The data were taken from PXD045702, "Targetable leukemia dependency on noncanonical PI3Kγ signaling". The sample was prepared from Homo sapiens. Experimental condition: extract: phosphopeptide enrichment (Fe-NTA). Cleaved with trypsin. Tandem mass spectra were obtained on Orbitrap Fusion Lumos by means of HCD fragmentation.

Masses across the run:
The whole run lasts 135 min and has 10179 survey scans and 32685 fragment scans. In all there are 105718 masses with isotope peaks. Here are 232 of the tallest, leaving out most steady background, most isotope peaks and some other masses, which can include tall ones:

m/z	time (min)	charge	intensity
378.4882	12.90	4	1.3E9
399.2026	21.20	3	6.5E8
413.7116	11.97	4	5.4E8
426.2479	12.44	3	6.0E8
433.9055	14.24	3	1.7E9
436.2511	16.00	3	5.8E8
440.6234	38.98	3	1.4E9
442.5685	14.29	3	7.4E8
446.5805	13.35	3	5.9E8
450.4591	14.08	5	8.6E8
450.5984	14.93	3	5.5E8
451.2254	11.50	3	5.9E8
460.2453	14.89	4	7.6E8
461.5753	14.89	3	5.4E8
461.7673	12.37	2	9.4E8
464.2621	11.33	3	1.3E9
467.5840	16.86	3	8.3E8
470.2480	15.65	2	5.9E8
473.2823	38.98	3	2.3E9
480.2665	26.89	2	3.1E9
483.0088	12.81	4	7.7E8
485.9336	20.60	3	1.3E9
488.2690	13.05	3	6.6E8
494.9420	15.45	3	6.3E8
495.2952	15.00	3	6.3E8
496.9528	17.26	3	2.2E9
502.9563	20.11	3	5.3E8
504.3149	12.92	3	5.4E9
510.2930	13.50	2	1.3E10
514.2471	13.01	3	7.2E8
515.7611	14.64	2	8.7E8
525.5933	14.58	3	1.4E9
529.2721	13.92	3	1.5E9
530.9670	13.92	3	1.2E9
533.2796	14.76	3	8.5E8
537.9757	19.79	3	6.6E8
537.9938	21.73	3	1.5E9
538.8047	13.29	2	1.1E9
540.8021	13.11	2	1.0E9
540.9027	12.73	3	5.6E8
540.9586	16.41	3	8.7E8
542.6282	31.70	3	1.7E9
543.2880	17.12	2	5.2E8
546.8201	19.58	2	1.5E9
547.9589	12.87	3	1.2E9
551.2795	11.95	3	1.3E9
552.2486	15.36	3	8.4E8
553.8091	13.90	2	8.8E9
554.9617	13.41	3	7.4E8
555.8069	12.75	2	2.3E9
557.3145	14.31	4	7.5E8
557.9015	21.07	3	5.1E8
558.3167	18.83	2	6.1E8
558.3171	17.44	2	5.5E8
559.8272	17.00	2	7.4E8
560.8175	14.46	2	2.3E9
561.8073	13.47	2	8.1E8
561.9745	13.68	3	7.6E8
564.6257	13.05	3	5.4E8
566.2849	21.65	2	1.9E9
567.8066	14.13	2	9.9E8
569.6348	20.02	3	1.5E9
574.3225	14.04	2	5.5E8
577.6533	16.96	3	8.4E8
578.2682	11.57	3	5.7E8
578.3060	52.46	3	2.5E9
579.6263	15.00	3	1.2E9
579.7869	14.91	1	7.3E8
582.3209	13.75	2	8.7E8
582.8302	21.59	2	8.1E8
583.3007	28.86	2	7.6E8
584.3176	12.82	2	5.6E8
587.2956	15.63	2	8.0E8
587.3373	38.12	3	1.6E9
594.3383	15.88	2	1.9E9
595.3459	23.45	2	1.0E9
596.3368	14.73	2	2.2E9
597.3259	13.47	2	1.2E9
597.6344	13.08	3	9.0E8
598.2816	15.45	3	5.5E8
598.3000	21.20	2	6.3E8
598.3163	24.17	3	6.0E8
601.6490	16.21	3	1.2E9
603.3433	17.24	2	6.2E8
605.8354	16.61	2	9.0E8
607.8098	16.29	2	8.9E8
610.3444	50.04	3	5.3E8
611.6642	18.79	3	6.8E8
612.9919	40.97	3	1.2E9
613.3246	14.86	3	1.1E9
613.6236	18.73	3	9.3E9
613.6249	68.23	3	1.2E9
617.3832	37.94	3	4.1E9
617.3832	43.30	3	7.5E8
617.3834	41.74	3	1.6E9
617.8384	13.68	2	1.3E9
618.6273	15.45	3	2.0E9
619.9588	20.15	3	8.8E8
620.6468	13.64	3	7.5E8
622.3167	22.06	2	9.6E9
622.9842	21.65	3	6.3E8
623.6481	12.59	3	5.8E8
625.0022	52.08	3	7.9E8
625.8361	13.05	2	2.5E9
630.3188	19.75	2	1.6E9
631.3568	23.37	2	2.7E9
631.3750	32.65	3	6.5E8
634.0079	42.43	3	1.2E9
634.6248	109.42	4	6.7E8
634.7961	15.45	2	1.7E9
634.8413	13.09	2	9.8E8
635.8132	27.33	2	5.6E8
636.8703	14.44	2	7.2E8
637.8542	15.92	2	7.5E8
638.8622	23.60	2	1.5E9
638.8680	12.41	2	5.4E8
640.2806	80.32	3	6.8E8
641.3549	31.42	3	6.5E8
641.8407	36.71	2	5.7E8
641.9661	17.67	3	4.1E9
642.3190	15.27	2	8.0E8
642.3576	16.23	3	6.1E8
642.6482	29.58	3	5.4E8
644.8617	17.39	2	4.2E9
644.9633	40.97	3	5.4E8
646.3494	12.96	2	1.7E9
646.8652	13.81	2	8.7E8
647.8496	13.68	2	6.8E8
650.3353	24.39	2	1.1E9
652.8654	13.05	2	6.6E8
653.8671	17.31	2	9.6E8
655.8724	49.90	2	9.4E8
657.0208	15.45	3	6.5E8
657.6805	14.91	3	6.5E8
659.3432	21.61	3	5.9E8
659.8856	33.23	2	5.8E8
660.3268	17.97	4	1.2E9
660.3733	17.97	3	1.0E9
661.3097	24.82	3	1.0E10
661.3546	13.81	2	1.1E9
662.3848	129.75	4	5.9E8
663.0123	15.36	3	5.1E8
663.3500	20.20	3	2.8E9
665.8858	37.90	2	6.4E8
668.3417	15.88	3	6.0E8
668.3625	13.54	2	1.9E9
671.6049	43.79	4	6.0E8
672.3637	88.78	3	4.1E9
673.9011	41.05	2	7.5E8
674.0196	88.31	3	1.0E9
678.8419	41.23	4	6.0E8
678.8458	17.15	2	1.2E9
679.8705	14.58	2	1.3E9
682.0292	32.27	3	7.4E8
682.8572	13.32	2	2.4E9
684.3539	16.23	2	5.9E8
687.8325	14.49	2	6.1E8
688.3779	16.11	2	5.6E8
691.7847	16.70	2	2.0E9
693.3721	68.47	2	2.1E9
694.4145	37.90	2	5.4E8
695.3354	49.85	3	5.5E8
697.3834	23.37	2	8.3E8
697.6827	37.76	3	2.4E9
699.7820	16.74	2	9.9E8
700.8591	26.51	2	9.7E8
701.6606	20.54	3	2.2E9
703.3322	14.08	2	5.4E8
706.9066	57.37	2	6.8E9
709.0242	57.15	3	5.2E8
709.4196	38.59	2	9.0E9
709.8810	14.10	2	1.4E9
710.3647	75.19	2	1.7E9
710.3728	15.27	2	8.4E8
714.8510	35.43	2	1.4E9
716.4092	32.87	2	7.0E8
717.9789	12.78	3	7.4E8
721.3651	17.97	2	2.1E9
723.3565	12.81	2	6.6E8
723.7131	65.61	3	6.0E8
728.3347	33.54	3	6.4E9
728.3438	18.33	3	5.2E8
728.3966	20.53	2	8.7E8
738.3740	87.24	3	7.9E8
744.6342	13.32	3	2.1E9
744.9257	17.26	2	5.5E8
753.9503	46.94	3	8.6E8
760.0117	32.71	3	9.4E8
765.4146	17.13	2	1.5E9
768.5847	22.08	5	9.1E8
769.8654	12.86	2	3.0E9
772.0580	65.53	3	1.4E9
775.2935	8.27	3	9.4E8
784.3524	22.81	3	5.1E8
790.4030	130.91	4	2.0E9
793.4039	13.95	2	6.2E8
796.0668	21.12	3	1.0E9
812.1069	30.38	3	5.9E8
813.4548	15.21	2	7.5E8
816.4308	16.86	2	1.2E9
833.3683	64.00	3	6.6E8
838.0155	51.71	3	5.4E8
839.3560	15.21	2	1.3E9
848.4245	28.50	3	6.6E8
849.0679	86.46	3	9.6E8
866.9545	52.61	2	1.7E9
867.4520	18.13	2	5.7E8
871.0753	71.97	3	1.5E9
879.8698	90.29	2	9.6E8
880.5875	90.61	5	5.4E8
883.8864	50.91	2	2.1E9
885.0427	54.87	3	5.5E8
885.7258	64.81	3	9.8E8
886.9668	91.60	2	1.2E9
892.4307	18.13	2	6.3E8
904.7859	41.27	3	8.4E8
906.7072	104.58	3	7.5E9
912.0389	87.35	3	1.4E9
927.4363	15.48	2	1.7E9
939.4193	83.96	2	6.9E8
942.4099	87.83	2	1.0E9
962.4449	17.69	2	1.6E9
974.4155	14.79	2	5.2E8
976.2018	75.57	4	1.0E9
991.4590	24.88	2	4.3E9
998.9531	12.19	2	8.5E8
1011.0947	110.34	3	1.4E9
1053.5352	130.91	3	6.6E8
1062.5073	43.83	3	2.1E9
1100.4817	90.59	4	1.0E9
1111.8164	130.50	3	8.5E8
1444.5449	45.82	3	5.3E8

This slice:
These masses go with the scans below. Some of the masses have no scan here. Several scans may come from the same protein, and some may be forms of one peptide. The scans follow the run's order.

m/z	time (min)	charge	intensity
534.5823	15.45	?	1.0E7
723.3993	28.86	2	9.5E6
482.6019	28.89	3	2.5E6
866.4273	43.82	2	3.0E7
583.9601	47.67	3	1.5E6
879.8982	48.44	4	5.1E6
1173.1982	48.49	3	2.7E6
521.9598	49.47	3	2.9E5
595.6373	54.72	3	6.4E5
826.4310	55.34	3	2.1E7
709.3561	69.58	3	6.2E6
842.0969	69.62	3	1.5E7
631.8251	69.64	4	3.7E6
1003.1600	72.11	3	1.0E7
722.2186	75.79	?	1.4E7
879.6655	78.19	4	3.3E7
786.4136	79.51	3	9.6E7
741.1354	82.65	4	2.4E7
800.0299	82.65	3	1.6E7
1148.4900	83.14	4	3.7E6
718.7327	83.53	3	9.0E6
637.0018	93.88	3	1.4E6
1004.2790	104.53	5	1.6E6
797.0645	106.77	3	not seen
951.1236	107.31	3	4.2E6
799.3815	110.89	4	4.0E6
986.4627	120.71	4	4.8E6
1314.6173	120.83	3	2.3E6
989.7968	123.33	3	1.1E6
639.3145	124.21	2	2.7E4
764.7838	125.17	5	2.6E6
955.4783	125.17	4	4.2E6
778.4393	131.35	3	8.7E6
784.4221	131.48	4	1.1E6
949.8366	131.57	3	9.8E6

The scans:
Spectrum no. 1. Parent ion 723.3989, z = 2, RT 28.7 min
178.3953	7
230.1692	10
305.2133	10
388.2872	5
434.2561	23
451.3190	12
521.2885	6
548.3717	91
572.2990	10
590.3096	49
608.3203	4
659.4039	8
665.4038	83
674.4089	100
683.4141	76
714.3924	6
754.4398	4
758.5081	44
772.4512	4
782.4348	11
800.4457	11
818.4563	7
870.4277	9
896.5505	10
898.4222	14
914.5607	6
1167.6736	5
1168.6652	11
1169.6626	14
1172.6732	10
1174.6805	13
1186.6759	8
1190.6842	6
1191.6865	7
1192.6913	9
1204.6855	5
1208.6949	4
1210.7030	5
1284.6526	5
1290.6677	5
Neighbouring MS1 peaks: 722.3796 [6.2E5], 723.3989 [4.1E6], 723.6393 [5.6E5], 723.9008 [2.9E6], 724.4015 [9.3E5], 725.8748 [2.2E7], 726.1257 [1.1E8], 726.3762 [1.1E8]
ID: [+304.2071]-ESS[+79.9663]PLPK[+304.2071] [very high, 99%]
From: Zinc finger protein 532 (ZNF532, Q9HCE3)
Matched peaks:
parent-98^2+: 674.41
y2: 548.37
b3-98: 590.31
y4: 758.51
b1: 434.26
b5: 898.42
y1: 451.32
b5-98: 800.45
whole tag: 305.21
a5: 870.43
y6-98: 914.56
b2: 521.29
parent-18^2+: 714.39

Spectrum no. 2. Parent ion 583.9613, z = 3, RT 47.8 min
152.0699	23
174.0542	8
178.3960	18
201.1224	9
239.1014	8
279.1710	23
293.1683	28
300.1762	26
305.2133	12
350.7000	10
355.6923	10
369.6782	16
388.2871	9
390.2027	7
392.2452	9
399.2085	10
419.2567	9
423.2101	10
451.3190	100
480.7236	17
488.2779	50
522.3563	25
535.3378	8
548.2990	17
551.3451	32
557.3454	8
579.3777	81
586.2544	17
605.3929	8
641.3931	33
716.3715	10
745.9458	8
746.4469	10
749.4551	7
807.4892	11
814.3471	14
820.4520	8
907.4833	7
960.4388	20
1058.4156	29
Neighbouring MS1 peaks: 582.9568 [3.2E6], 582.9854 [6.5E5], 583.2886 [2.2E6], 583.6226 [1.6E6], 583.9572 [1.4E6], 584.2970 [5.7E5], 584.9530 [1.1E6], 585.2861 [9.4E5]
ID: [+304.2071]-NS[+79.9663]PMEDLGAK[+304.2071] [very high, 99%]
From: TBC1 domain family member 9B (TBC1D9B, Q66K14)
Matched peaks:
y1: 451.32
y3: 579.38
b2-98: 488.28
b6: 1058.42
y2: 522.36
b6-98: 960.44
b2: 586.25
b4: 814.35
whole tag: 305.21
y5: 807.49
b4-98: 716.37
b1: 419.26

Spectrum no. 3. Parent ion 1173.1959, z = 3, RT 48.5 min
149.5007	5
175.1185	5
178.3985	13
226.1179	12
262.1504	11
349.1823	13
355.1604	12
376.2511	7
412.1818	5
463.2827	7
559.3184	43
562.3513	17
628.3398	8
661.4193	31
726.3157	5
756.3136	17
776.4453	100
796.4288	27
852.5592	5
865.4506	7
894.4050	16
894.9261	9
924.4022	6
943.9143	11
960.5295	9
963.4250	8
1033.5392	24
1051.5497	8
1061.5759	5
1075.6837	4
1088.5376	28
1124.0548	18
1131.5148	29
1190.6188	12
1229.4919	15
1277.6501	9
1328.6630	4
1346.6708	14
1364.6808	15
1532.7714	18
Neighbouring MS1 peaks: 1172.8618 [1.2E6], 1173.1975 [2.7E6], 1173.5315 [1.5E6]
ID: [+304.2071]-ASVVDPSTESSPAPQEGSEQPAS[+79.9663]PAS[+79.9663]PLSSR via the M+1 peak [very high, 98%]
From: TBC1 domain family member 9B (TBC1D9B, Q66K14)
Matched peaks:
b5: 776.45
y5: 559.32
b4: 661.42
y11-98: 1131.51
y8-98: 796.43
b13: 1532.77
b3: 562.35
y8: 894.41
b11: 1364.68
y11: 1229.49
b11-18: 1346.67
y3: 349.18
internal PQE: 355.16
internal PQ: 226.12
b9: 1190.62
y18-98^2+: 943.91
y2: 262.15
b10: 1277.65
b7: 960.53
y6-98: 628.34
y9-98: 963.43
b1: 376.25
b2: 463.28
y1: 175.12
b8: 1061.58
internal PQEG: 412.18
y6: 726.32

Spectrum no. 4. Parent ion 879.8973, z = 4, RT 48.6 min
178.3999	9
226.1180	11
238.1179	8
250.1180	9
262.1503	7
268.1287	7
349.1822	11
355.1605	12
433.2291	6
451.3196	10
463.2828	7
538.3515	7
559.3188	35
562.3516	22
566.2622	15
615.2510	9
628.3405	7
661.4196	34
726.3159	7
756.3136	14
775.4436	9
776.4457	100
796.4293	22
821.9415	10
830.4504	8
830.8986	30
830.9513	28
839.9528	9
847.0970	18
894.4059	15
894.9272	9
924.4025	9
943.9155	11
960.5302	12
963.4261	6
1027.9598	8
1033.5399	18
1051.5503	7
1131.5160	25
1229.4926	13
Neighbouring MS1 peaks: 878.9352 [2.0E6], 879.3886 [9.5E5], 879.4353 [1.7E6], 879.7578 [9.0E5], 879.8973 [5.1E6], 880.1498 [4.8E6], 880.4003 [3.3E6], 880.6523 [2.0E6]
ID: [+304.2071]-ASVVDPSTESSPAPQEGSEQPAS[+79.9663]PAS[+79.9663]PLSSR [high, 90%]
From: TBC1 domain family member 9B (TBC1D9B, Q66K14)
Matched peaks:
b5: 776.45
y5: 559.32
b4: 661.42
y11-98: 1131.52
b3: 562.35
y8-98: 796.43
y11-98^2+: 566.26
y8: 894.41
y11: 1229.49
b7: 960.53
internal PQE: 355.16
y3: 349.18
internal PQ: 226.12
y18-98^2+: 943.92
y11^2+: 615.25
y20-98^2+: 1027.96
y6: 726.32
y2: 262.15
b2: 463.28
y6-98: 628.34
y9-98: 963.43

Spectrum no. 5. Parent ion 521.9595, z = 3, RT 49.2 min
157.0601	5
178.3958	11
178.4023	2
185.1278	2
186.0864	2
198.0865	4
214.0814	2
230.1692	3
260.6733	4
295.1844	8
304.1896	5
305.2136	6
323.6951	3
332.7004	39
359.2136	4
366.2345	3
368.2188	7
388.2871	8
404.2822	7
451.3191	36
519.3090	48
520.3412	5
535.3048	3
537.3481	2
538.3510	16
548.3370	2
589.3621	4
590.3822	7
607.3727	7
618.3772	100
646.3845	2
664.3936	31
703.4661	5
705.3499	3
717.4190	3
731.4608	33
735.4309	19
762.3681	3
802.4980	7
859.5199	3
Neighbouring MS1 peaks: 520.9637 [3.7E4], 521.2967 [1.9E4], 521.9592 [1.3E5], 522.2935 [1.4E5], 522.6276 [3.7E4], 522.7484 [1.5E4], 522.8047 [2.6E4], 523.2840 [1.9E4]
ID: [+304.2071]-VDVIAGS[+79.9663]SK[+304.2071] [high, 95%]; else [+304.2071]-VDVIAGSS[+79.9663]K[+304.2071] [very low, 5%]
Positional isomers that this scan does not fully resolve.
From: Bromodomain-containing protein 4 (BRD4, O60885)
Matched peaks for the leading candidate:
b3: 618.38
b2: 519.31
y4-98^2+: 332.70
y1: 451.32
b4: 731.46
y4-98: 664.39
y5-98: 735.43
y2: 538.35
y5-98^2+: 368.22
b1: 404.28
b5: 802.50
y3-98: 607.37
a3: 590.38
whole tag: 305.21
y3-98^2+: 304.19
a4: 703.47
y2-18: 520.34
y2-18^2+: 260.67
y3: 705.35
b6: 859.52
y4: 762.37
internal IA: 185.13

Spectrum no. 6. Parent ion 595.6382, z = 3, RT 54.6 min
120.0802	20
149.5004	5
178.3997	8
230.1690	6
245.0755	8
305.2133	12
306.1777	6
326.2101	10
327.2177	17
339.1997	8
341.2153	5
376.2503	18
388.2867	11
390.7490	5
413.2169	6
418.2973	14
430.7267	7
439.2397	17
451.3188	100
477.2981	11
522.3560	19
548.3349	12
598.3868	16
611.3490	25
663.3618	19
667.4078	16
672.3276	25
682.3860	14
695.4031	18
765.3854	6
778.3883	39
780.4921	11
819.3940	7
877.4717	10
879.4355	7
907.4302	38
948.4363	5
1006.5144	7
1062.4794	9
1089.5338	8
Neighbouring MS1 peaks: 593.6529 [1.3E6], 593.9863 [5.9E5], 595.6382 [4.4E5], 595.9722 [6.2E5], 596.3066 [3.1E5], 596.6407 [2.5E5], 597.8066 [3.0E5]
ID: [+304.2071]-ATADDELS[+79.9663]FK[+304.2071] [very high, 99%]
From: Growth factor receptor-bound protein 2 (GRB2, P62993)
Matched peaks:
y1: 451.32
b5: 778.39
b6: 907.43
immonium F: 120.08
b4: 663.36
b1: 376.25
y2: 598.39
y3-98: 667.41
b3: 548.33
whole tag: 305.21
y4-98: 780.49
b2: 477.30
internal DE: 245.08
b8-98: 1089.53
a6: 879.44
y3: 765.39
y4-98^2+: 390.75

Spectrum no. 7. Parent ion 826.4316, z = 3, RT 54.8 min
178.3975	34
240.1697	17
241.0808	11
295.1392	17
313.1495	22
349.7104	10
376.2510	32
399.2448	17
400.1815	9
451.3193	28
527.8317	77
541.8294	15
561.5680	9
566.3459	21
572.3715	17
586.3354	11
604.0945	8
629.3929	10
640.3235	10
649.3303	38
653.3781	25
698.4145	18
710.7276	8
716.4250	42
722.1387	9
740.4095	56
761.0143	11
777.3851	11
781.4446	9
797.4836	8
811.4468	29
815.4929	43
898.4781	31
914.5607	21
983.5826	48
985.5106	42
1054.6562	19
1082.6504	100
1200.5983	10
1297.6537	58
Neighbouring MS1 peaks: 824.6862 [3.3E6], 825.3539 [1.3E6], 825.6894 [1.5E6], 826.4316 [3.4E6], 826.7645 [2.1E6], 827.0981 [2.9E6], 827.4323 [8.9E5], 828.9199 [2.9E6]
ID: [+304.2071]-APVGSVVS[+79.9663]VPSQSSASSDK[+304.2071] [very high, 99%]
From: Arf-GAP domain and FG repeat-containing protein 1 (AGFG1, P52594)
Matched peaks:
b9-98: 1082.65
y10: 1297.65
y4: 740.41
b8-98: 983.58
b6: 815.49
y7: 985.51
b5: 716.43
y10^2+: 649.33
b1: 376.25
y6: 898.48
y5: 811.45
y1: 451.32
y3: 653.38
internal PSQ: 313.15
b7: 914.56
y2: 566.35
b5-18: 698.41
internal PSQ-18: 295.14
b3: 572.37
y9: 1200.60
b4: 629.39
y10-18^2+: 640.32
internal PSQS: 400.18
b6-18: 797.48

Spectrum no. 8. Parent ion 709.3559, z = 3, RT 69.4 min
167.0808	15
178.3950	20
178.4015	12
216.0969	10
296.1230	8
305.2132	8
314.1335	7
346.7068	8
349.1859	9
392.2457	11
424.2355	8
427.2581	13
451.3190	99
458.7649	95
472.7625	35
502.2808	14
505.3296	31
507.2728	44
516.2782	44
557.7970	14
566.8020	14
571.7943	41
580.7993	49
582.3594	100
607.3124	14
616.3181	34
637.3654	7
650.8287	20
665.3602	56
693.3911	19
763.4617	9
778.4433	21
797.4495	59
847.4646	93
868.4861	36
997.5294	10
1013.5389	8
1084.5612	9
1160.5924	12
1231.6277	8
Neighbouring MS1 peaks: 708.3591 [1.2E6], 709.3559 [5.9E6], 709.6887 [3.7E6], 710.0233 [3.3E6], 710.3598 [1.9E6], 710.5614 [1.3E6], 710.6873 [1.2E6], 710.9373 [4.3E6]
ID: [+304.2071]-SLC[+57.0215]LS[+79.9663]PSEASQMK[+304.2071] [very high, 99%]
From: Anaphase-promoting complex subunit 1 (ANAPC1, Q9H1A4)
Matched peaks:
y2: 582.36
y1: 451.32
b5-98: 847.46
y4: 797.45
b3: 665.36
y5: 868.49
b2: 505.33
b4: 778.44
y3-17: 693.39
b8-98: 1160.59
b1: 392.25
y6: 997.53
internal SQ: 216.10
y7: 1084.56
internal PSE-18: 296.12
whole tag: 305.21
b9-98: 1231.63
a3: 637.37
internal PSE: 314.13

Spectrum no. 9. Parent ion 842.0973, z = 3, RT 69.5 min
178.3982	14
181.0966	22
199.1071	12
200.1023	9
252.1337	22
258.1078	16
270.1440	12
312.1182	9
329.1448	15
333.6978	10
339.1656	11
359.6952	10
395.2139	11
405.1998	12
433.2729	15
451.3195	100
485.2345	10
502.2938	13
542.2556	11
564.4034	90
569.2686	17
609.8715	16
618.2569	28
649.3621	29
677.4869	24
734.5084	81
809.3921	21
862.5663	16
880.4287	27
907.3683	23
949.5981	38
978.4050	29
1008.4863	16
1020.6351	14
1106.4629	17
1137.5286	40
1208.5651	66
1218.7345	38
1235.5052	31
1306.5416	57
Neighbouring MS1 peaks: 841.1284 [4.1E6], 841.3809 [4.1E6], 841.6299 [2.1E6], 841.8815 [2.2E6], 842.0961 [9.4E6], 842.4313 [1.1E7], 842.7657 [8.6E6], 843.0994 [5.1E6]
ID: [+304.2071]-QS[+79.9663]FC[+57.0215]AQEAPTASQGLLK[+304.2071] [very high, 99%]
From: TBC1 domain family member 9B (TBC1D9B, Q66K14)
Matched peaks:
y1: 451.32
y2: 564.40
y4: 734.51
b8-98: 1208.57
b8: 1306.54
b7-98: 1137.53
y6: 949.60
y9: 1218.73
b7: 1235.51
b5: 978.41
b3-98: 649.36
b5-98: 880.43
y3: 677.49
b4: 907.37
internal APT-18: 252.13
internal PT-18: 181.10
b4-98: 809.39
b6: 1106.46
y5: 862.57
internal QE: 258.11
y9^2+: 609.87
b6-98: 1008.49
b1: 433.27
internal AQE: 329.14
y7: 1020.64
b2-98: 502.29
internal APT: 270.14
internal PT: 199.11
internal PTASQG: 542.26
internal PTASQ: 485.23
internal AQ: 200.10

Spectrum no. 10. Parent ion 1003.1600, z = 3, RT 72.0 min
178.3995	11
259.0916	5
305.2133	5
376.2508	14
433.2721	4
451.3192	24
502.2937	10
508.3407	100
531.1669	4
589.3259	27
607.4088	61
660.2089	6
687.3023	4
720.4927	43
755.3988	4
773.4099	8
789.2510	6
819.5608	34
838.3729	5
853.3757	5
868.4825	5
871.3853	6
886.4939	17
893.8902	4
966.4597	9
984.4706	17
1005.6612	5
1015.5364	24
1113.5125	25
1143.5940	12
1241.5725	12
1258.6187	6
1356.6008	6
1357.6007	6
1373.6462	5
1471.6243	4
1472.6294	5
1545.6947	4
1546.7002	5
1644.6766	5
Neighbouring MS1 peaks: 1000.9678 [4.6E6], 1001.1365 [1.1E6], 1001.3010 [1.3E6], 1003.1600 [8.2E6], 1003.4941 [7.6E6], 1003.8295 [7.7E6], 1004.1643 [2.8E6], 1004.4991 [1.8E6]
ID: [+304.2071]-AGS[+79.9663]SPSLEQDDGDEETSVVIVGK[+304.2071] [low, 50%]; else [+304.2071]-AGSS[+79.9663]PSLEQDDGDEETSVVIVGK[+304.2071] [low, 50%]
Positional isomers that this scan does not fully resolve.
From: Serine/threonine-protein kinase/endoribonuclease IRE1 (ERN1, O75460)
Matched peaks for the leading candidate:
y2: 508.34
y3: 607.41
y4: 720.49
y5: 819.56
b4-98: 589.33
b8: 1113.51
b8-98: 1015.54
y1: 451.32
b7: 984.47
b7-98: 886.49
b1: 376.25
b9-98: 1143.59
b9: 1241.57
b3-98: 502.29
b7-18: 966.46
b6-98: 773.41
b10-98: 1258.62
b6: 871.39
b10 isotope: 1357.60
b10: 1356.60
b11 isotope: 1472.63
b6-18: 853.38
b11-98: 1373.65
b13-98 isotope: 1546.70
whole tag: 305.21
y7: 1005.66
internal EE: 259.09
b13-98: 1545.69
b11: 1471.62
b2: 433.27
b4: 687.30

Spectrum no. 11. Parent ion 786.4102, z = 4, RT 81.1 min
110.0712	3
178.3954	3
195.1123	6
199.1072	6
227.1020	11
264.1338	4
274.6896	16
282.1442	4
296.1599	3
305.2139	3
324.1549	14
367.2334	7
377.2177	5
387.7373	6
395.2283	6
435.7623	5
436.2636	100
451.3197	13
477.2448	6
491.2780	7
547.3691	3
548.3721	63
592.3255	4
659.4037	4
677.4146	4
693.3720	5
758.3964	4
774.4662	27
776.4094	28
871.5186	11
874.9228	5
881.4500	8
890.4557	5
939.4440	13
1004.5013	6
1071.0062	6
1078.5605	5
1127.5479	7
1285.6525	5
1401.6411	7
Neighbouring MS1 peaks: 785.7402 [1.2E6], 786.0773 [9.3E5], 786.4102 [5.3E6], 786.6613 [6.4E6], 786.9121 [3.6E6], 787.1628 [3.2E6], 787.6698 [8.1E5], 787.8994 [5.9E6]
ID: [+304.2071]-ADTTT[+79.9663]PTTIDPIHEPPSLPPEPK[+304.2071] [high, 85%]; else [+304.2071]-ADTTTPTT[+79.9663]IDPIHEPPSLPPEPK[+304.2071] [very low, 5%]; else [+304.2071]-ADTTTPT[+79.9663]TIDPIHEPPSLPPEPK[+304.2071] [very low, 5%]
Positional isomers that this scan does not fully resolve.
From: Bromodomain-containing protein 4 (BRD4, O60885)
Matched peaks for the leading candidate:
y5^2+: 436.26
y2: 548.37
b5-98: 776.41
y4: 774.47
y2^2+: 274.69
internal EPP: 324.15
b14^2+: 939.44
y1: 451.32
y5: 871.52
internal EP: 227.10
b18-18^2+: 1127.55
b2: 491.28
b10: 1401.64
b17-18^2+: 1071.01
internal PPSL: 395.23
y4^2+: 387.74
internal PP: 195.11
internal PT: 199.11
internal PIHE: 477.24
b4: 693.37
b13^2+: 874.92
b14-98^2+: 890.46
internal PPS: 282.14
internal PPS-18: 264.13
y3-18: 659.40
b3: 592.33
y3: 677.41
whole tag: 305.21
immonium H: 110.07

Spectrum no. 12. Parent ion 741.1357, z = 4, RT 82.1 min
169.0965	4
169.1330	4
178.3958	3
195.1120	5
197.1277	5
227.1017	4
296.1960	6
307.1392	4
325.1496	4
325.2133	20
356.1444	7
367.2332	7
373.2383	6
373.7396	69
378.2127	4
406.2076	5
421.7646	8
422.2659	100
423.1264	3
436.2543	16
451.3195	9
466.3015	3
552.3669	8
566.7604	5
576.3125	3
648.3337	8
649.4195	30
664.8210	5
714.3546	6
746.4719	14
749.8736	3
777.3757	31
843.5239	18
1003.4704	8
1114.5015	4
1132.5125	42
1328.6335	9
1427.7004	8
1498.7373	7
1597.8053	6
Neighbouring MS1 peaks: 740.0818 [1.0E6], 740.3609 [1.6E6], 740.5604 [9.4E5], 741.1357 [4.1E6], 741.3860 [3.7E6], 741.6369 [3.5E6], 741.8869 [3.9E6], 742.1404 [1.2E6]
ID: [+304.2071]-MPDEPEEPVVAVSS[+79.9663]PAVPPPTK[+304.2071] [high, 85%]; else [+304.2071]-MPDEPEEPVVAVS[+79.9663]SPAVPPPTK[+304.2071] [very low, 15%]
Positional isomers that this scan does not fully resolve.
From: Bromodomain-containing protein 4 (BRD4, O60885)
Matched peaks for the leading candidate:
y5^2+: 422.27
y4^2+: 373.74
b7: 1132.51
b4: 777.38
y3: 649.42
y3^2+: 325.21
y5: 843.52
b1: 436.25
y4: 746.47
y1: 451.32
b9: 1328.63
b3: 648.33
b10: 1427.70
b6: 1003.47
y2: 552.37
b11: 1498.74
internal EPE: 356.14
internal PVVA: 367.23
internal PVV: 296.20
b12: 1597.81
internal PP: 195.11
internal PV: 197.13
internal PV-28: 169.13
internal PA: 169.10
internal EP: 227.10
b7-18: 1114.50
internal SS[+79.9663]PA: 423.13
internal PVVAV: 466.30

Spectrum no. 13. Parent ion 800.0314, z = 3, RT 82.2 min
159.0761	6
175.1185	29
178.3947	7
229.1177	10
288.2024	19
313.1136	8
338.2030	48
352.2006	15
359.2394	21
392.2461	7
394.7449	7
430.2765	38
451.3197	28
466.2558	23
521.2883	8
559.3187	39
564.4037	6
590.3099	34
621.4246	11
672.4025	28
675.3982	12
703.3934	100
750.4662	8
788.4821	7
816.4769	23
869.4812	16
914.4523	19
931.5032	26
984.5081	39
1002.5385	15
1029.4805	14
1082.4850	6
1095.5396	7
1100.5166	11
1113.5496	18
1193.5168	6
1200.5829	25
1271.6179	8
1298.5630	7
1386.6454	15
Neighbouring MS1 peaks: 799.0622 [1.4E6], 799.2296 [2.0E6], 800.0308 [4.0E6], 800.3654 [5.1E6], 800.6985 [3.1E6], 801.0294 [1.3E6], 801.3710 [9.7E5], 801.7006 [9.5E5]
ID: [+304.2071]-SES[+79.9663]LIDASEDS[+79.9663]QLEAAIR [very high, 99%]
From: UBX domain-containing protein 7 (UBXN7, O94888)
Matched peaks:
b4-98: 703.39
y5: 559.32
y9-98: 984.51
y4: 430.28
b3-98: 590.31
y1: 175.12
y6: 672.40
b6-98: 931.50
y11-98: 1200.58
b5-98: 816.48
y3: 359.24
b5: 914.45
y2: 288.20
y10-98: 1113.55
y8-98: 869.48
y13-98: 1386.65
b7-98: 1002.54
b6: 1029.48
b7: 1100.52
internal ID: 229.12
b2: 521.29
y12-98: 1271.62
b1: 392.25
y11: 1298.56
internal AS: 159.08
y9: 1082.49
y10-18: 1193.52

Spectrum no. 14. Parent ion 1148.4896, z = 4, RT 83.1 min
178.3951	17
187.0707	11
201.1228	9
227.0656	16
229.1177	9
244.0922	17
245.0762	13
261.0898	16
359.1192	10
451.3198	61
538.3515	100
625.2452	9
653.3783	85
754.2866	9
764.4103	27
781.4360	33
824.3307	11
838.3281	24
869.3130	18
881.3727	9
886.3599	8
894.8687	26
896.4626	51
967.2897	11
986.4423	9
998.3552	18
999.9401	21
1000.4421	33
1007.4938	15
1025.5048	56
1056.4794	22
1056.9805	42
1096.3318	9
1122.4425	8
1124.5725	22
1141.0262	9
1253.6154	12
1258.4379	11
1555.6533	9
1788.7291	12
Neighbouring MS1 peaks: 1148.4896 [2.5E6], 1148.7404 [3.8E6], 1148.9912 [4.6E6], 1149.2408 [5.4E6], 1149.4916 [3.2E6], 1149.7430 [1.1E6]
ID: [+42.0106]-AGEGDQQDAAHNMGNHLPLLPAES[+79.9663]EEEDEMEVEDQDSK[+304.2071] [high, 90%]
From: Protein cereblon (CRBN, Q96SW2)
Matched peaks:
y2: 538.35
y3: 653.38
y1: 451.32
y6: 1025.50
y5: 896.46
b20^2+ isotope: 1056.98
b19^2+ isotope: 1000.44
y4: 781.44
y4-17: 764.41
b17^2+: 894.87
b16^2+: 838.33
b20^2+: 1056.48
y7: 1124.57
b19^2+: 999.94
internal DQ: 244.09
internal ED-18: 227.07
internal EM: 261.09
y6-18: 1007.49
internal ED: 245.08
b17: 1788.73
y8: 1253.62
internal GE: 187.07
internal DQD: 359.12
internal EV-28: 201.12
internal EV: 229.12
b17-17^2+: 886.36
b11: 1122.44

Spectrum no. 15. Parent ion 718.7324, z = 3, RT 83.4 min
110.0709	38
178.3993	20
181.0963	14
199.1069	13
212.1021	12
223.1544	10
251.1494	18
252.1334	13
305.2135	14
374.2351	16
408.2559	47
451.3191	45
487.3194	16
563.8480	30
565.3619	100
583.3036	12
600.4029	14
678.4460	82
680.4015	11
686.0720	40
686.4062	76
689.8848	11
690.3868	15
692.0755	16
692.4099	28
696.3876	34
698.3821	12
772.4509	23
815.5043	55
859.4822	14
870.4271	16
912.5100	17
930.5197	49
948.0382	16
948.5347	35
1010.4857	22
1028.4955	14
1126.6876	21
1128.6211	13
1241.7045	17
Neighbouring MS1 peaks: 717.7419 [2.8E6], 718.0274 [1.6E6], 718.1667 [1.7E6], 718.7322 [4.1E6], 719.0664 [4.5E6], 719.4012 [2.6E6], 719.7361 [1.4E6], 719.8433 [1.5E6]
ID: [+304.2071]-S[+79.9663]LLGDSAPTLHLNK[+304.2071] [very high, 99%]
From: Arf-GAP domain and FG repeat-containing protein 1 (AGFG1, P52594)
Matched peaks:
y2: 565.36
y3: 678.45
parent-98^3+ isotope: 686.41
y4: 815.50
b7-98: 930.52
y4^2+: 408.26
y1: 451.32
parent-98^3+: 686.07
immonium H: 110.07
y7^2+: 563.85
b5-98: 772.45
b7-18: 1010.49
y7: 1126.69
internal LH: 251.15
b10-98: 1241.70
b5: 870.43
b2-98: 487.32
b11-98^2+ isotope: 690.39
whole tag: 305.21
b6-98: 859.48
b7: 1028.50
internal PT-18: 181.10
b3-98: 600.40
internal PT: 199.11
b9-98: 1128.62
b3: 698.38
b11-98^2+: 689.88
internal LH-28: 223.15

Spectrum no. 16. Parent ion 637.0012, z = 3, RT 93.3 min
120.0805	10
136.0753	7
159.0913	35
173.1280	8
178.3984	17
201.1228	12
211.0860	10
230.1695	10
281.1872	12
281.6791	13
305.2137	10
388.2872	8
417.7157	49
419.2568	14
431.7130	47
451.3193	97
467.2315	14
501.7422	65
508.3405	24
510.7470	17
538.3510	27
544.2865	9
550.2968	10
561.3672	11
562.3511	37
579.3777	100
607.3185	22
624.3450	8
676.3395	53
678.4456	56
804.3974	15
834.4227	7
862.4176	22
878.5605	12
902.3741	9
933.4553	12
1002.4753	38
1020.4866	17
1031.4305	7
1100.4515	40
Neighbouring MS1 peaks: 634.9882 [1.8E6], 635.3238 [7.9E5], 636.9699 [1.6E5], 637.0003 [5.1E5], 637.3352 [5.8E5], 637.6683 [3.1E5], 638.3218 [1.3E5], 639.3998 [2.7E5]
ID: [+304.2071]-NMGS[+79.9663]WASLVQK[+304.2071] [very high, 99%]
From: Bromodomain-containing protein 4 (BRD4, O60885)
Matched peaks:
y2: 579.38
y1: 451.32
y3: 678.45
b4-98: 676.34
b7-18: 1100.45
y2-17: 562.35
immonium W: 159.09
b5-98: 862.42
b3: 607.32
b7-98: 1020.49
b1: 419.26
y2-17^2+: 281.68
y5: 878.56
b6-98: 933.46
internal SL: 201.12
y2-18: 561.37
b2: 550.30
whole tag: 305.21
internal SL-28: 173.13
b6: 1031.43

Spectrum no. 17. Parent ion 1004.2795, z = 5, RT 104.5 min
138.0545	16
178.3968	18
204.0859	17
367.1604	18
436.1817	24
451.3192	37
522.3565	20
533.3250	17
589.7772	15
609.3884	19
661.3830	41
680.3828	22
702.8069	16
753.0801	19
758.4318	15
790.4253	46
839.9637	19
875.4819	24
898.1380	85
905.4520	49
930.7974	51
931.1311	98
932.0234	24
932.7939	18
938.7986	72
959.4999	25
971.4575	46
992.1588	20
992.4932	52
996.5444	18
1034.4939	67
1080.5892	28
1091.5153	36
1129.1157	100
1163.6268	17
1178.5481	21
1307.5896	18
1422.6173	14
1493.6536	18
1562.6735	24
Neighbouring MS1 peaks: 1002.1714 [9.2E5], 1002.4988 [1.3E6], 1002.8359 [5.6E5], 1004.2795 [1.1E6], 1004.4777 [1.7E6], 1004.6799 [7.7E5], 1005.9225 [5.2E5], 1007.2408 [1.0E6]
ID: [+304.2071]-DLQEDEGSEDASLYGEPSPGPDS[+79.9663]PPAELAYRPPLWEQSAK[+304.2071] via the M+1 peak [moderate, 70%]; else [+304.2071]-DLQEDEGSEDASLYGEPS[+79.9663]PGPDSPPAELAYRPPLWEQSAK[+304.2071] via the M+1 peak [very low, 25%]
Positional isomers that this scan does not fully resolve.
From: Spermatogenesis-associated protein 2-like protein (SPATA2L, Q8IUW3)
Matched peaks for the leading candidate:
y17^2+: 1129.12
y22^3+ isotope: 931.13
b6: 1034.49
y24^3+ isotope: 992.49
y22^3+: 930.80
b5: 905.45
b4: 790.43
b3: 661.38
y1: 451.32
b7: 1091.52
y16^2+: 1080.59
b12-18: 1562.67
y13^2+: 932.02
y12^2+: 875.48
y9^2+: 680.38
b8: 1178.55
y24^3+: 992.16
y2: 522.36
y17^3+: 753.08
y3: 609.39
y11^2+: 839.96
internal PGPD: 367.16
b9: 1307.59
b11: 1493.65
y14^2+: 996.54
b2: 533.33
y18-98^2+: 1163.63
y10^2+: 758.43
b10: 1422.62

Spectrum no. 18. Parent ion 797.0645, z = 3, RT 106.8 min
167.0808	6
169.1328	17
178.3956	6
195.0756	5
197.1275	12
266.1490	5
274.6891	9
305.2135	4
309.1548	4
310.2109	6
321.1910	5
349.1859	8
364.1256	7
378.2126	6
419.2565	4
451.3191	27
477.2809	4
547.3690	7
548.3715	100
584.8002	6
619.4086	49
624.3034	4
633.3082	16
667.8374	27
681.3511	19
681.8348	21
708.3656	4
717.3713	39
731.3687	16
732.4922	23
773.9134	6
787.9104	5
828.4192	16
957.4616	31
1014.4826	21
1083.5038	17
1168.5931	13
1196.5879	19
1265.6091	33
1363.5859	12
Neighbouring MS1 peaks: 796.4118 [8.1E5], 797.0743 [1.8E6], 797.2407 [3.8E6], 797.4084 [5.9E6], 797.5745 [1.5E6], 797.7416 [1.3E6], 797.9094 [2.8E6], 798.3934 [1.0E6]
ID: [+304.2071]-NFDFEGS[+79.9663]LS[+79.9663]PVIAPK[+304.2071] [very high, 99%]
From: Anaphase-promoting complex subunit 1 (ANAPC1, Q9H1A4)
Matched peaks:
y2: 548.37
y3: 619.41
b5: 957.46
y1: 451.32
y4: 732.49
b6: 1014.48
b3: 681.35
b8-98: 1196.59
internal PV-28: 169.13
b7-98: 1083.50
b4: 828.42
internal PV: 197.13
b9-98: 1363.59
y2^2+: 274.69
internal S[+79.9663]PV: 364.13
y3^2+: 310.21
b1: 419.26
whole tag: 305.21

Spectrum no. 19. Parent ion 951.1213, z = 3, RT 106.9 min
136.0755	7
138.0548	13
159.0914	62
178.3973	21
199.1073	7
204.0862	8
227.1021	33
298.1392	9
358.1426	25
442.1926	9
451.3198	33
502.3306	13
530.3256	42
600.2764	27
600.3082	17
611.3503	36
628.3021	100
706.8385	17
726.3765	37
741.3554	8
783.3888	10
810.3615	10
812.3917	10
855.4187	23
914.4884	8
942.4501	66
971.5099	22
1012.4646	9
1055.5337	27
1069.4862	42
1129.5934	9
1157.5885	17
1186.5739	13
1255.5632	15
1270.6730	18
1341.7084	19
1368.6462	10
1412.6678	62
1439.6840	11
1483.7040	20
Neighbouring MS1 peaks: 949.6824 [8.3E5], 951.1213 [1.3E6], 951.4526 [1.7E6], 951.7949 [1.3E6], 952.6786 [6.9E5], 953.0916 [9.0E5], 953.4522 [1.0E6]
ID: [+304.2071]-S[+79.9663]GVPGTEGWIAPEMLSEDC[+57.0215]K[+304.2071] [very high, 99%]
From: Serine/threonine-protein kinase/endoribonuclease IRE1 (ERN1, O75460)
Matched peaks:
b3: 628.30
y5: 942.45
y9: 1412.67
immonium W: 159.09
b8: 1069.49
b3-98: 530.33
y3: 726.38
y2: 611.35
internal PE: 227.10
y1: 451.32
y6: 1055.53
internal PEM: 358.14
y4: 855.42
b8-98: 971.51
y10: 1483.70
b11-98: 1341.71
b10-98: 1270.67
b9-98: 1157.59
y9^2+: 706.84
a3: 600.31
b9: 1255.56
y7: 1186.57
b11: 1439.68
b10: 1368.65
internal APE: 298.14
internal PGTEG: 442.19
b7: 1012.46
b7-98: 914.49
internal PE-28: 199.11

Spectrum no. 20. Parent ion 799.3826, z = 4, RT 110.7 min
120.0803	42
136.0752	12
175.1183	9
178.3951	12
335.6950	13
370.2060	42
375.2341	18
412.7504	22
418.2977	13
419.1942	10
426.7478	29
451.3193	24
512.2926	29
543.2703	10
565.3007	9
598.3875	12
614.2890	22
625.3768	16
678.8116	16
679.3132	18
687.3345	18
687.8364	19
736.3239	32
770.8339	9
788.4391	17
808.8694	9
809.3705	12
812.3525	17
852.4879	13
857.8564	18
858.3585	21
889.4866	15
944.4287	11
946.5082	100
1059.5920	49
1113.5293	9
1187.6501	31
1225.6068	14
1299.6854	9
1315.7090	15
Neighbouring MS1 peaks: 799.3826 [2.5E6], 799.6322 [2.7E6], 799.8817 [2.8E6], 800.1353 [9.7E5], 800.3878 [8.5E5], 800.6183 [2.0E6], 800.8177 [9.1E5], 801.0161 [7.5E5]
ID: [+304.2071]-LHDS[+79.9663]LYNEDC[+57.0215]TFQQLGTYIHSIR [very high, 99%]
From: Anaphase-promoting complex subunit 1 (ANAPC1, Q9H1A4)
Matched peaks:
y8: 946.51
y9: 1059.59
immonium F: 120.08
b4-98^2+: 370.21
b9^2+: 736.32
y10: 1187.65
b5-98^2+: 426.75
y4: 512.29
b7^2+: 614.29
b11-18^2+ isotope: 858.36
b9-98^2+ isotope: 687.84
y3: 375.23
b8^2+ isotope: 679.31
b9-98^2+: 687.33
b11-18^2+: 857.86
y6: 788.44
b8^2+: 678.81
y5: 625.38
y7: 889.49
y11: 1315.71
b3^2+: 335.70
b5-98: 852.49
b1: 418.30
immonium Y: 136.08
b4^2+: 419.19
b6: 1113.53
b7-98^2+: 565.30
y1: 175.12

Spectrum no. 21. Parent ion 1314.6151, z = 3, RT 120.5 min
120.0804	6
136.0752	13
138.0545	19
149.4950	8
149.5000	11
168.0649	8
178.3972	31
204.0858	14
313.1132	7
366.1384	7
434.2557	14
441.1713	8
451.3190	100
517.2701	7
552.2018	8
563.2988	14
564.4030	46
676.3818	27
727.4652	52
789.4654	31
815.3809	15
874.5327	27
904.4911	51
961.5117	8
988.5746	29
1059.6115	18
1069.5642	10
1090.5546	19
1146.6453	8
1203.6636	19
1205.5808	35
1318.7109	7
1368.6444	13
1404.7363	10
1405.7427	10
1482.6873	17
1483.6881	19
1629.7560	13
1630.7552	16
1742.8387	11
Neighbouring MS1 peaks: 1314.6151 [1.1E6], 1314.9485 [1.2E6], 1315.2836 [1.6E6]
ID: [+304.2071]-EELLDGEDYNFLQGAS[+79.9663]DQESNGSANFYIK[+304.2071] [high, 90%]; else [+304.2071]-EELLDGEDYNFLQGASDQES[+79.9663]NGSANFYIK[+304.2071] [very low, 5%]
Positional isomers that this scan does not fully resolve.
From: MBT domain-containing protein 1 (MBTD1, Q05BQ5)
Matched peaks for the leading candidate:
y1: 451.32
y3: 727.47
b5: 904.49
y2: 564.40
b8: 1205.58
b4: 789.47
y5: 988.57
y4: 874.53
b3: 676.38
b10 isotope: 1483.69
y8: 1203.66
b7: 1090.55
y6: 1059.61
b10: 1482.69
b11 isotope: 1630.76
b2: 563.30
b1: 434.26
b9: 1368.64
b11: 1629.76
immonium Y: 136.08
b12: 1742.84
y10 isotope: 1405.74
y10: 1404.74
b6: 961.51
y7: 1146.65
immonium F: 120.08

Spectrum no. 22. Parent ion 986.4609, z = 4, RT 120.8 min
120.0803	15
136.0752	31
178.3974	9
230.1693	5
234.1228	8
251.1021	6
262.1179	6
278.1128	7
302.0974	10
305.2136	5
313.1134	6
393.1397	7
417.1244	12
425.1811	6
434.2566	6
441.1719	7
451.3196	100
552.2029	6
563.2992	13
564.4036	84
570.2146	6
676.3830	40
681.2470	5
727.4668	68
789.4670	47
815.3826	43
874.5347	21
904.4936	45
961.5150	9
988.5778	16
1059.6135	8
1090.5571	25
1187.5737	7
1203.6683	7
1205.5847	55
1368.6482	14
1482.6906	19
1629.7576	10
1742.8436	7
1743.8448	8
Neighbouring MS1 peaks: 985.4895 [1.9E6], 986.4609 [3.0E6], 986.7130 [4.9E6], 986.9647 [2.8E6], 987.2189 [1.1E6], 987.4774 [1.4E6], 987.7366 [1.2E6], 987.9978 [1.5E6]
ID: [+304.2071]-EELLDGEDYNFLQGAS[+79.9663]DQESNGSANFYIK[+304.2071] via the M+1 peak [very low, 35%]; else [+304.2071]-EELLDGEDYNFLQGAS[+79.9663]DQESN[+0.9840]GSANFYIK[+304.2071] [very low, 30%]; else [+304.2071]-EELLDGEDYNFLQGASDQES[+79.9663]NGSANFYIK[+304.2071] via the M+1 peak [very low, 30%]
From: MBT domain-containing protein 1 (MBTD1, Q05BQ5)
Matched peaks for the leading candidate:
y1: 451.32
y2: 564.40
y3: 727.47
b8: 1205.58
b4: 789.47
b5: 904.49
b3: 676.38
immonium Y: 136.08
b7: 1090.56
y4: 874.53
b10: 1482.69
y5: 988.58
immonium F: 120.08
b9: 1368.65
b2: 563.30
internal DGED: 417.12
b11: 1629.76
internal DGE: 302.10
b6: 961.52
b12 isotope: 1743.84
internal NF-28: 234.12
y6: 1059.61
b8-18: 1187.57
y8: 1203.67
internal YN: 278.11
internal DYN: 393.14
b12: 1742.84
internal YNF: 425.18
b1: 434.26
internal NF: 262.12
whole tag: 305.21

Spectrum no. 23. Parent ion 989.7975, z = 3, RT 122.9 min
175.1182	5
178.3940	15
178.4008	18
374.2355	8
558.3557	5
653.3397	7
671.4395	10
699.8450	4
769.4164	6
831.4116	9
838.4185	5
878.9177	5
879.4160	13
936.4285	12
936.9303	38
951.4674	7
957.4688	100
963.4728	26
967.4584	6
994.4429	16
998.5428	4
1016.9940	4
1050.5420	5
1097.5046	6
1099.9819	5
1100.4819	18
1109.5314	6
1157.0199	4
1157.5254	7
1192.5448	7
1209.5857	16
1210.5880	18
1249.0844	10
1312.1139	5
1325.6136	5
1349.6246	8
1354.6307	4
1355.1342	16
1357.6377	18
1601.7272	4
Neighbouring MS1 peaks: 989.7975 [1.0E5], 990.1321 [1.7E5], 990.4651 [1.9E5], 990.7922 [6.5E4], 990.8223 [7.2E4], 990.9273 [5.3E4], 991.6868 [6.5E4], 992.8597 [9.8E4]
ID: [+304.2071]-S[+79.9663]LAIPDDDRFEDLEEANPFSFR [high, 90%]
From: Isoform 4 of Endosome-associated-trafficking regulator 1 (ENTR1, Q96C92-4)
Matched peaks:
y10 isotope: 1210.59
y10: 1209.59
b4-98: 671.44
y5: 653.34
y8: 967.46
b4: 769.42
y1: 175.12
y18^2+: 1099.98
y7: 838.42
b3-98: 558.36
y14^2+: 878.92
b7-98: 998.54

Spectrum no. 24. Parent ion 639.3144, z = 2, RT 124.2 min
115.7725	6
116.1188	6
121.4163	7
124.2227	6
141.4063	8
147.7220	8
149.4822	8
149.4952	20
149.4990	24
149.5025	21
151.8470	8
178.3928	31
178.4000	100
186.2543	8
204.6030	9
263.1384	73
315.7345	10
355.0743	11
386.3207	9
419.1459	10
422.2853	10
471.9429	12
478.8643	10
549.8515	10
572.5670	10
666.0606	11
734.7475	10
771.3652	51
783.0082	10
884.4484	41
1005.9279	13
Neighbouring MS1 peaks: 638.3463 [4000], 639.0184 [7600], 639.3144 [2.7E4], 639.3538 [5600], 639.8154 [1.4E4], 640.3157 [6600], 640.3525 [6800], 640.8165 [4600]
ID: unidentified

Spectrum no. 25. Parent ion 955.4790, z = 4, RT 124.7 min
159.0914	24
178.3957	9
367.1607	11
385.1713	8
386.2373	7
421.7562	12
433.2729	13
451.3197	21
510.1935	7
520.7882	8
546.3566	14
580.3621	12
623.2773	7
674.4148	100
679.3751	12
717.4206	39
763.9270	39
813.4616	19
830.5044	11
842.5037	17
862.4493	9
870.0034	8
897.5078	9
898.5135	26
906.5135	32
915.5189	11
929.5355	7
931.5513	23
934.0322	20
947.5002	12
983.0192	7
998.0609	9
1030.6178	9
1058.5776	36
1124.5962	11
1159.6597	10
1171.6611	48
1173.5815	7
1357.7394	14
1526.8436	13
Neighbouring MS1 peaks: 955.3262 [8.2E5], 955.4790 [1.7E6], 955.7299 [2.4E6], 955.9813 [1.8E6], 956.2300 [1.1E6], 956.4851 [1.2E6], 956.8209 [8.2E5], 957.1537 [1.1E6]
ID: [+304.2071]-QLQPASELWSS[+79.9663]DGAAGLVGS[+79.9663]LQEVTIHEK[+304.2071] [moderate, 70%]; else [+304.2071]-QLQPASELWS[+79.9663]SDGAAGLVGS[+79.9663]LQEVTIHEK[+304.2071] [very low, 30%]
Positional isomers that this scan does not fully resolve.
From: Anaphase-promoting complex subunit 1 (ANAPC1, Q9H1A4)
Matched peaks for the leading candidate:
b3: 674.41
b8: 1171.66
y11-98^2+: 763.93
y3: 717.42
b7: 1058.58
y14-98^2+: 898.51
immonium W: 159.09
y5: 931.55
y1: 451.32
y15-98^2+: 934.03
y12-98^2+: 813.46
b5: 842.50
b2: 546.36
b9: 1357.74
b1: 433.27
y11-98: 1526.84
y14^2+: 947.50
y2: 580.36
y4: 830.50
y7: 1159.66
y6: 1030.62
y12^2+: 862.45
y17-98^2+: 998.06
y13-98^2+: 870.00
internal PASE: 385.17
b6: 929.54
y15^2+: 983.02

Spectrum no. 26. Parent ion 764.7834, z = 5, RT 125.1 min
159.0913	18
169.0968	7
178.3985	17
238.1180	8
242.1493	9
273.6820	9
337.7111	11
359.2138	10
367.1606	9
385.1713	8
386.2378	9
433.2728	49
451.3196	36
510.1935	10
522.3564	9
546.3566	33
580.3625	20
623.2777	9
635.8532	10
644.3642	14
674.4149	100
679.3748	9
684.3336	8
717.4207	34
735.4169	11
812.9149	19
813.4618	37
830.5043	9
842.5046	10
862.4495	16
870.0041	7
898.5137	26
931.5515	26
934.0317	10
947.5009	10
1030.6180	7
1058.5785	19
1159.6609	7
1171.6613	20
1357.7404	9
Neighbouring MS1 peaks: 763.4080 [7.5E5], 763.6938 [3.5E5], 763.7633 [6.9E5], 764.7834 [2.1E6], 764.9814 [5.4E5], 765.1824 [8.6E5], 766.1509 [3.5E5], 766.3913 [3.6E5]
ID: [+304.2071]-QLQPASELWSS[+79.9663]DGAAGLVGS[+79.9663]LQEVTIHEK[+304.2071] via the M+1 peak [low, 60%]; else [+304.2071]-QLQPASELWS[+79.9663]SDGAAGLVGS[+79.9663]LQEVTIHEK[+304.2071] via the M+1 peak [very low, 35%]
Positional isomers that this scan does not fully resolve.
From: Anaphase-promoting complex subunit 1 (ANAPC1, Q9H1A4)
Matched peaks for the leading candidate:
b3: 674.41
b1: 433.27
y12-98^2+: 813.46
y1: 451.32
y3: 717.42
b2: 546.36
y5: 931.55
y14-98^2+: 898.51
b8: 1171.66
y2: 580.36
b7: 1058.58
y11^2+: 812.91
immonium W: 159.09
y12^2+: 862.45
y8^2+: 644.36
y10-98^2+: 735.42
y3^2+: 359.21
b5: 842.50
y15-98^2+: 934.03
y14^2+: 947.50
y8-17^2+: 635.85
b9: 1357.74
y4: 830.50
internal LQ: 242.15
internal PASELW: 684.33
internal PASE: 385.17
y7: 1159.66
internal PA: 169.10
y6: 1030.62
y13-98^2+: 870.00

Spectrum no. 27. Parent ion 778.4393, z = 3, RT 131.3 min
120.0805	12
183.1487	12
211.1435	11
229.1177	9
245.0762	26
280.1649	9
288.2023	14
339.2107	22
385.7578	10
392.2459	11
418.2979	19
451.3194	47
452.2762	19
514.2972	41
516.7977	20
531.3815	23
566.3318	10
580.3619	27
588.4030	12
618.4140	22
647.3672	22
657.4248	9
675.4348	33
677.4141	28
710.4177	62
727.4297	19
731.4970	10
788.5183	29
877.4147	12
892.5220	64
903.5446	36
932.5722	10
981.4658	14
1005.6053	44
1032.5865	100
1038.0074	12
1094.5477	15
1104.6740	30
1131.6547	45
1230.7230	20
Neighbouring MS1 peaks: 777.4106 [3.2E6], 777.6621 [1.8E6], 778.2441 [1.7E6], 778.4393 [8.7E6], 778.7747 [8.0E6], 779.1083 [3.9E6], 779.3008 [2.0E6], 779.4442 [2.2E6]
ID: [+304.2071]-LLGSLDEVVLLS[+79.9663]PVPELR [very high, 99%]
From: Anaphase-promoting complex subunit 1 (ANAPC1, Q9H1A4)
Matched peaks:
b7: 1032.59
y8-98: 892.52
y6: 710.42
b8: 1131.65
y9-98: 1005.61
y4: 514.30
b6: 903.54
b4: 675.43
y10-98: 1104.67
b5: 788.52
internal DE: 245.08
b2: 531.38
b9: 1230.72
b1: 418.30
y2: 288.20
y7: 877.41
b3: 588.40
internal LD: 229.12
b4-18: 657.42

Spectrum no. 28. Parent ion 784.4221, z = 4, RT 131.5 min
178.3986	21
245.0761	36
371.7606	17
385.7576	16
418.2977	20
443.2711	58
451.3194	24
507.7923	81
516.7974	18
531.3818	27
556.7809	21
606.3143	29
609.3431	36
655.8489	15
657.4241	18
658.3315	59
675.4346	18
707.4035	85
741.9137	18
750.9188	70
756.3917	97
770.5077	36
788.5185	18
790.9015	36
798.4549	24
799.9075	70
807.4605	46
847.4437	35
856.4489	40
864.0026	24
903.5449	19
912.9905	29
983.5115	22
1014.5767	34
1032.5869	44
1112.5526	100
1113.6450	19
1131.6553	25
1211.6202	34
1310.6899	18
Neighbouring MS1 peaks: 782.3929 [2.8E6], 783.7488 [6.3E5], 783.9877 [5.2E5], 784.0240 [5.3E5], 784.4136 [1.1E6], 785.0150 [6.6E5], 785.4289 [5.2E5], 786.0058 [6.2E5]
ID: [+304.2071]-LLGS[+79.9663]LDEVVLLSPVPELRDSS[+79.9663]K[+304.2071] [low, 60%]; else [+304.2071]-LLGS[+79.9663]LDEVVLLSPVPELRDS[+79.9663]SK[+304.2071] [very low, 35%]
Positional isomers that this scan does not fully resolve.
From: Anaphase-promoting complex subunit 1 (ANAPC1, Q9H1A4)
Matched peaks for the leading candidate:
b7: 1112.55
y10^2+: 756.39
y10-98^2+: 707.40
y11^2+: 799.91
y11-98^2+: 750.92
y8^2+: 658.33
y12-98^2+: 807.46
y12^2+: 856.45
y8-98^2+: 609.34
internal DE: 245.08
y11-18^2+: 790.90
b5-98: 770.51
y12-18^2+: 847.44
b7-98: 1014.58
b8: 1211.62
y13^2+: 912.99
b2: 531.38
y13-98^2+: 864.00
y1: 451.32
b6: 983.51
b1: 418.30
b8-98: 1113.65
b4-98: 657.42
b9: 1310.69

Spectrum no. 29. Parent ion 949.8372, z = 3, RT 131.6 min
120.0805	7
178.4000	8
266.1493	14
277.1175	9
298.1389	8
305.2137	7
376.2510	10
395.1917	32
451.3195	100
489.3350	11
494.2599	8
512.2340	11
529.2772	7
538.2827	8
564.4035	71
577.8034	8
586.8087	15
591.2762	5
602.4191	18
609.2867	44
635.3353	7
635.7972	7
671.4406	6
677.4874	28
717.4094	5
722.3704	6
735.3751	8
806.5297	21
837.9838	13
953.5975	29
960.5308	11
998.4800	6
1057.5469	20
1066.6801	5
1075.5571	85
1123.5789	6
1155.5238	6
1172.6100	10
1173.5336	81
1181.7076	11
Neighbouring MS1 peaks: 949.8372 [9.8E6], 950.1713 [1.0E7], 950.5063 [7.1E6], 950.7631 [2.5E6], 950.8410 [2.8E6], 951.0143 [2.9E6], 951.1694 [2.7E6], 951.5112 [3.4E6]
ID: [+304.2071]-ALLS[+79.9663]SSDDPPAEVDIFELLK[+304.2071] [low, 55%]; else [+304.2071]-ALLSS[+79.9663]SDDPPAEVDIFELLK[+304.2071] [very low, 25%]; else [+304.2071]-ALLSSS[+79.9663]DDPPAEVDIFELLK[+304.2071] [very low, 15%]
Positional isomers that this scan does not fully resolve.
From: TBC1 domain family member 9B (TBC1D9B, Q66K14)
Matched peaks for the leading candidate:
y1: 451.32
b8-98: 1075.56
b8: 1173.53
y2: 564.40
internal PPAEVD: 609.29
internal PPAE: 395.19
y5: 953.60
y3: 677.49
y4: 806.53
b3: 602.42
internal PPA: 266.15
y12^2+: 837.98
y7: 1181.71
internal PAEVD: 512.23
b7-98: 960.53
b2: 489.34
b9-98: 1172.61
b1: 376.25
internal FE: 277.12
internal PAE: 298.14
internal PPAEV: 494.26
immonium F: 120.08
whole tag: 305.21
b4-98: 671.44
b8-18: 1155.52
y6: 1066.68

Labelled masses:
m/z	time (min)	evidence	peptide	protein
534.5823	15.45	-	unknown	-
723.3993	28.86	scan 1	[+304.2071]-ESS[+79.9663]PLPK[+304.2071]	ZNF532
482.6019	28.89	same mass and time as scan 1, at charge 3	[+304.2071]-ESS[+79.9663]PLPK[+304.2071]	ZNF532
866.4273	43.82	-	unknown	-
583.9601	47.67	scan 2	[+304.2071]-NS[+79.9663]PMEDLGAK[+304.2071]	TBC1D9B
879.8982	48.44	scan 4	[+304.2071]-ASVVDPSTESSPAPQEGSEQPAS[+79.9663]PAS[+79.9663]PLSSR	TBC1D9B
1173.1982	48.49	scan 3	[+304.2071]-ASVVDPSTESSPAPQEGSEQPAS[+79.9663]PAS[+79.9663]PLSSR via the M+1 peak	TBC1D9B
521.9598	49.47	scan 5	[+304.2071]-VDVIAGS[+79.9663]SK[+304.2071] (site uncertain)	BRD4
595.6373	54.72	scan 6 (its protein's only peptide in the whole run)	[+304.2071]-ATADDELS[+79.9663]FK[+304.2071]	GRB2 (rests on one peptide)
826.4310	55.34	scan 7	[+304.2071]-APVGSVVS[+79.9663]VPSQSSASSDK[+304.2071]	AGFG1
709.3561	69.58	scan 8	[+304.2071]-SLC[+57.0215]LS[+79.9663]PSEASQMK[+304.2071]	ANAPC1
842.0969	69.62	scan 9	[+304.2071]-QS[+79.9663]FC[+57.0215]AQEAPTASQGLLK[+304.2071]	TBC1D9B
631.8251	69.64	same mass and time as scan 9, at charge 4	[+304.2071]-QS[+79.9663]FC[+57.0215]AQEAPTASQGLLK[+304.2071]	TBC1D9B
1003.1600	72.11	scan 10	[+304.2071]-AGS[+79.9663]SPSLEQDDGDEETSVVIVGK[+304.2071] (site uncertain)	ERN1
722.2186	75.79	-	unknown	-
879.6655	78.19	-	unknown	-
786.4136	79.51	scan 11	[+304.2071]-ADTTT[+79.9663]PTTIDPIHEPPSLPPEPK[+304.2071] (site uncertain)	BRD4
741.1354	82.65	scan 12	[+304.2071]-MPDEPEEPVVAVSS[+79.9663]PAVPPPTK[+304.2071] (site uncertain)	BRD4
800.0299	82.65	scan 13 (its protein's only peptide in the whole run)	[+304.2071]-SES[+79.9663]LIDASEDS[+79.9663]QLEAAIR	UBXN7 (rests on one peptide)
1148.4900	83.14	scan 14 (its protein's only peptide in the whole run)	[+42.0106]-AGEGDQQDAAHNMGNHLPLLPAES[+79.9663]EEEDEMEVEDQDSK[+304.2071]	CRBN (rests on one peptide)
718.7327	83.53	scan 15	[+304.2071]-S[+79.9663]LLGDSAPTLHLNK[+304.2071]	AGFG1
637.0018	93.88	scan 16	[+304.2071]-NMGS[+79.9663]WASLVQK[+304.2071]	BRD4
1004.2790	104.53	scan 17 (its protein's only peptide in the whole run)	[+304.2071]-DLQEDEGSEDASLYGEPSPGPDS[+79.9663]PPAELAYRPPLWEQSAK[+304.2071] via the M+1 peak (site uncertain)	SPATA2L (rests on one peptide)
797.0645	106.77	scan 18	[+304.2071]-NFDFEGS[+79.9663]LS[+79.9663]PVIAPK[+304.2071]	ANAPC1
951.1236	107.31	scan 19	[+304.2071]-S[+79.9663]GVPGTEGWIAPEMLSEDC[+57.0215]K[+304.2071]	ERN1
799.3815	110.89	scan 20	[+304.2071]-LHDS[+79.9663]LYNEDC[+57.0215]TFQQLGTYIHSIR	ANAPC1
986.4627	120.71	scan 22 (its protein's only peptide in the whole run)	[+304.2071]-EELLDGEDYNFLQGAS[+79.9663]DQESNGSANFYIK[+304.2071] via the M+1 peak (modification uncertain)	MBTD1 (rests on one peptide)
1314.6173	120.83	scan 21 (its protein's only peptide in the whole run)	[+304.2071]-EELLDGEDYNFLQGAS[+79.9663]DQESNGSANFYIK[+304.2071] (site uncertain)	MBTD1 (rests on one peptide)
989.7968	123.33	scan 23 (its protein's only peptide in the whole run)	[+304.2071]-S[+79.9663]LAIPDDDRFEDLEEANPFSFR	ENTR1 (rests on one peptide)
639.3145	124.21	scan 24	unknown	-
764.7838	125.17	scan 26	[+304.2071]-QLQPASELWSS[+79.9663]DGAAGLVGS[+79.9663]LQEVTIHEK[+304.2071] via the M+1 peak (site uncertain)	ANAPC1
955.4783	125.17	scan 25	[+304.2071]-QLQPASELWSS[+79.9663]DGAAGLVGS[+79.9663]LQEVTIHEK[+304.2071] (site uncertain)	ANAPC1
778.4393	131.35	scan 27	[+304.2071]-LLGSLDEVVLLS[+79.9663]PVPELR	ANAPC1
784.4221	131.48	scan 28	[+304.2071]-LLGS[+79.9663]LDEVVLLSPVPELRDSS[+79.9663]K[+304.2071] (site uncertain)	ANAPC1
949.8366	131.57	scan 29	[+304.2071]-ALLS[+79.9663]SSDDPPAEVDIFELLK[+304.2071] (site uncertain)	TBC1D9B

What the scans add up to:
- Scans 2, 3, 4, 9 and 29: 4 peptides of TBC1 domain family member 9B (TBC1D9B, Q66K14). These scans cover residues 410-457, 462-471 and 749-768 of its 1250 residues.
- Scans 5, 11, 12 and 16: 4 peptides of Bromodomain-containing protein 4 (BRD4, O60885). These scans cover residues 292-314, 457-478, 686-694 and 1198-1208 of its 1362 residues.
- Scans 7 and 15: 2 peptides of Arf-GAP domain and FG repeat-containing protein 1 (AGFG1, P52594). These scans cover residues 162-175 and 355-373 of its 562 residues.
- Scans 8, 18, 20, 25, 26, 27 and 28: 6 peptides of Anaphase-promoting complex subunit 1 (ANAPC1, Q9H1A4). These scans cover residues 41-69, 544-588, 680-694 and 727-739 of its 1944 residues.
- Scans 10 and 19: 2 peptides of Serine/threonine-protein kinase/endoribonuclease IRE1 (ERN1, O75460). These scans cover residues 546-568 and 729-748 of its 977 residues.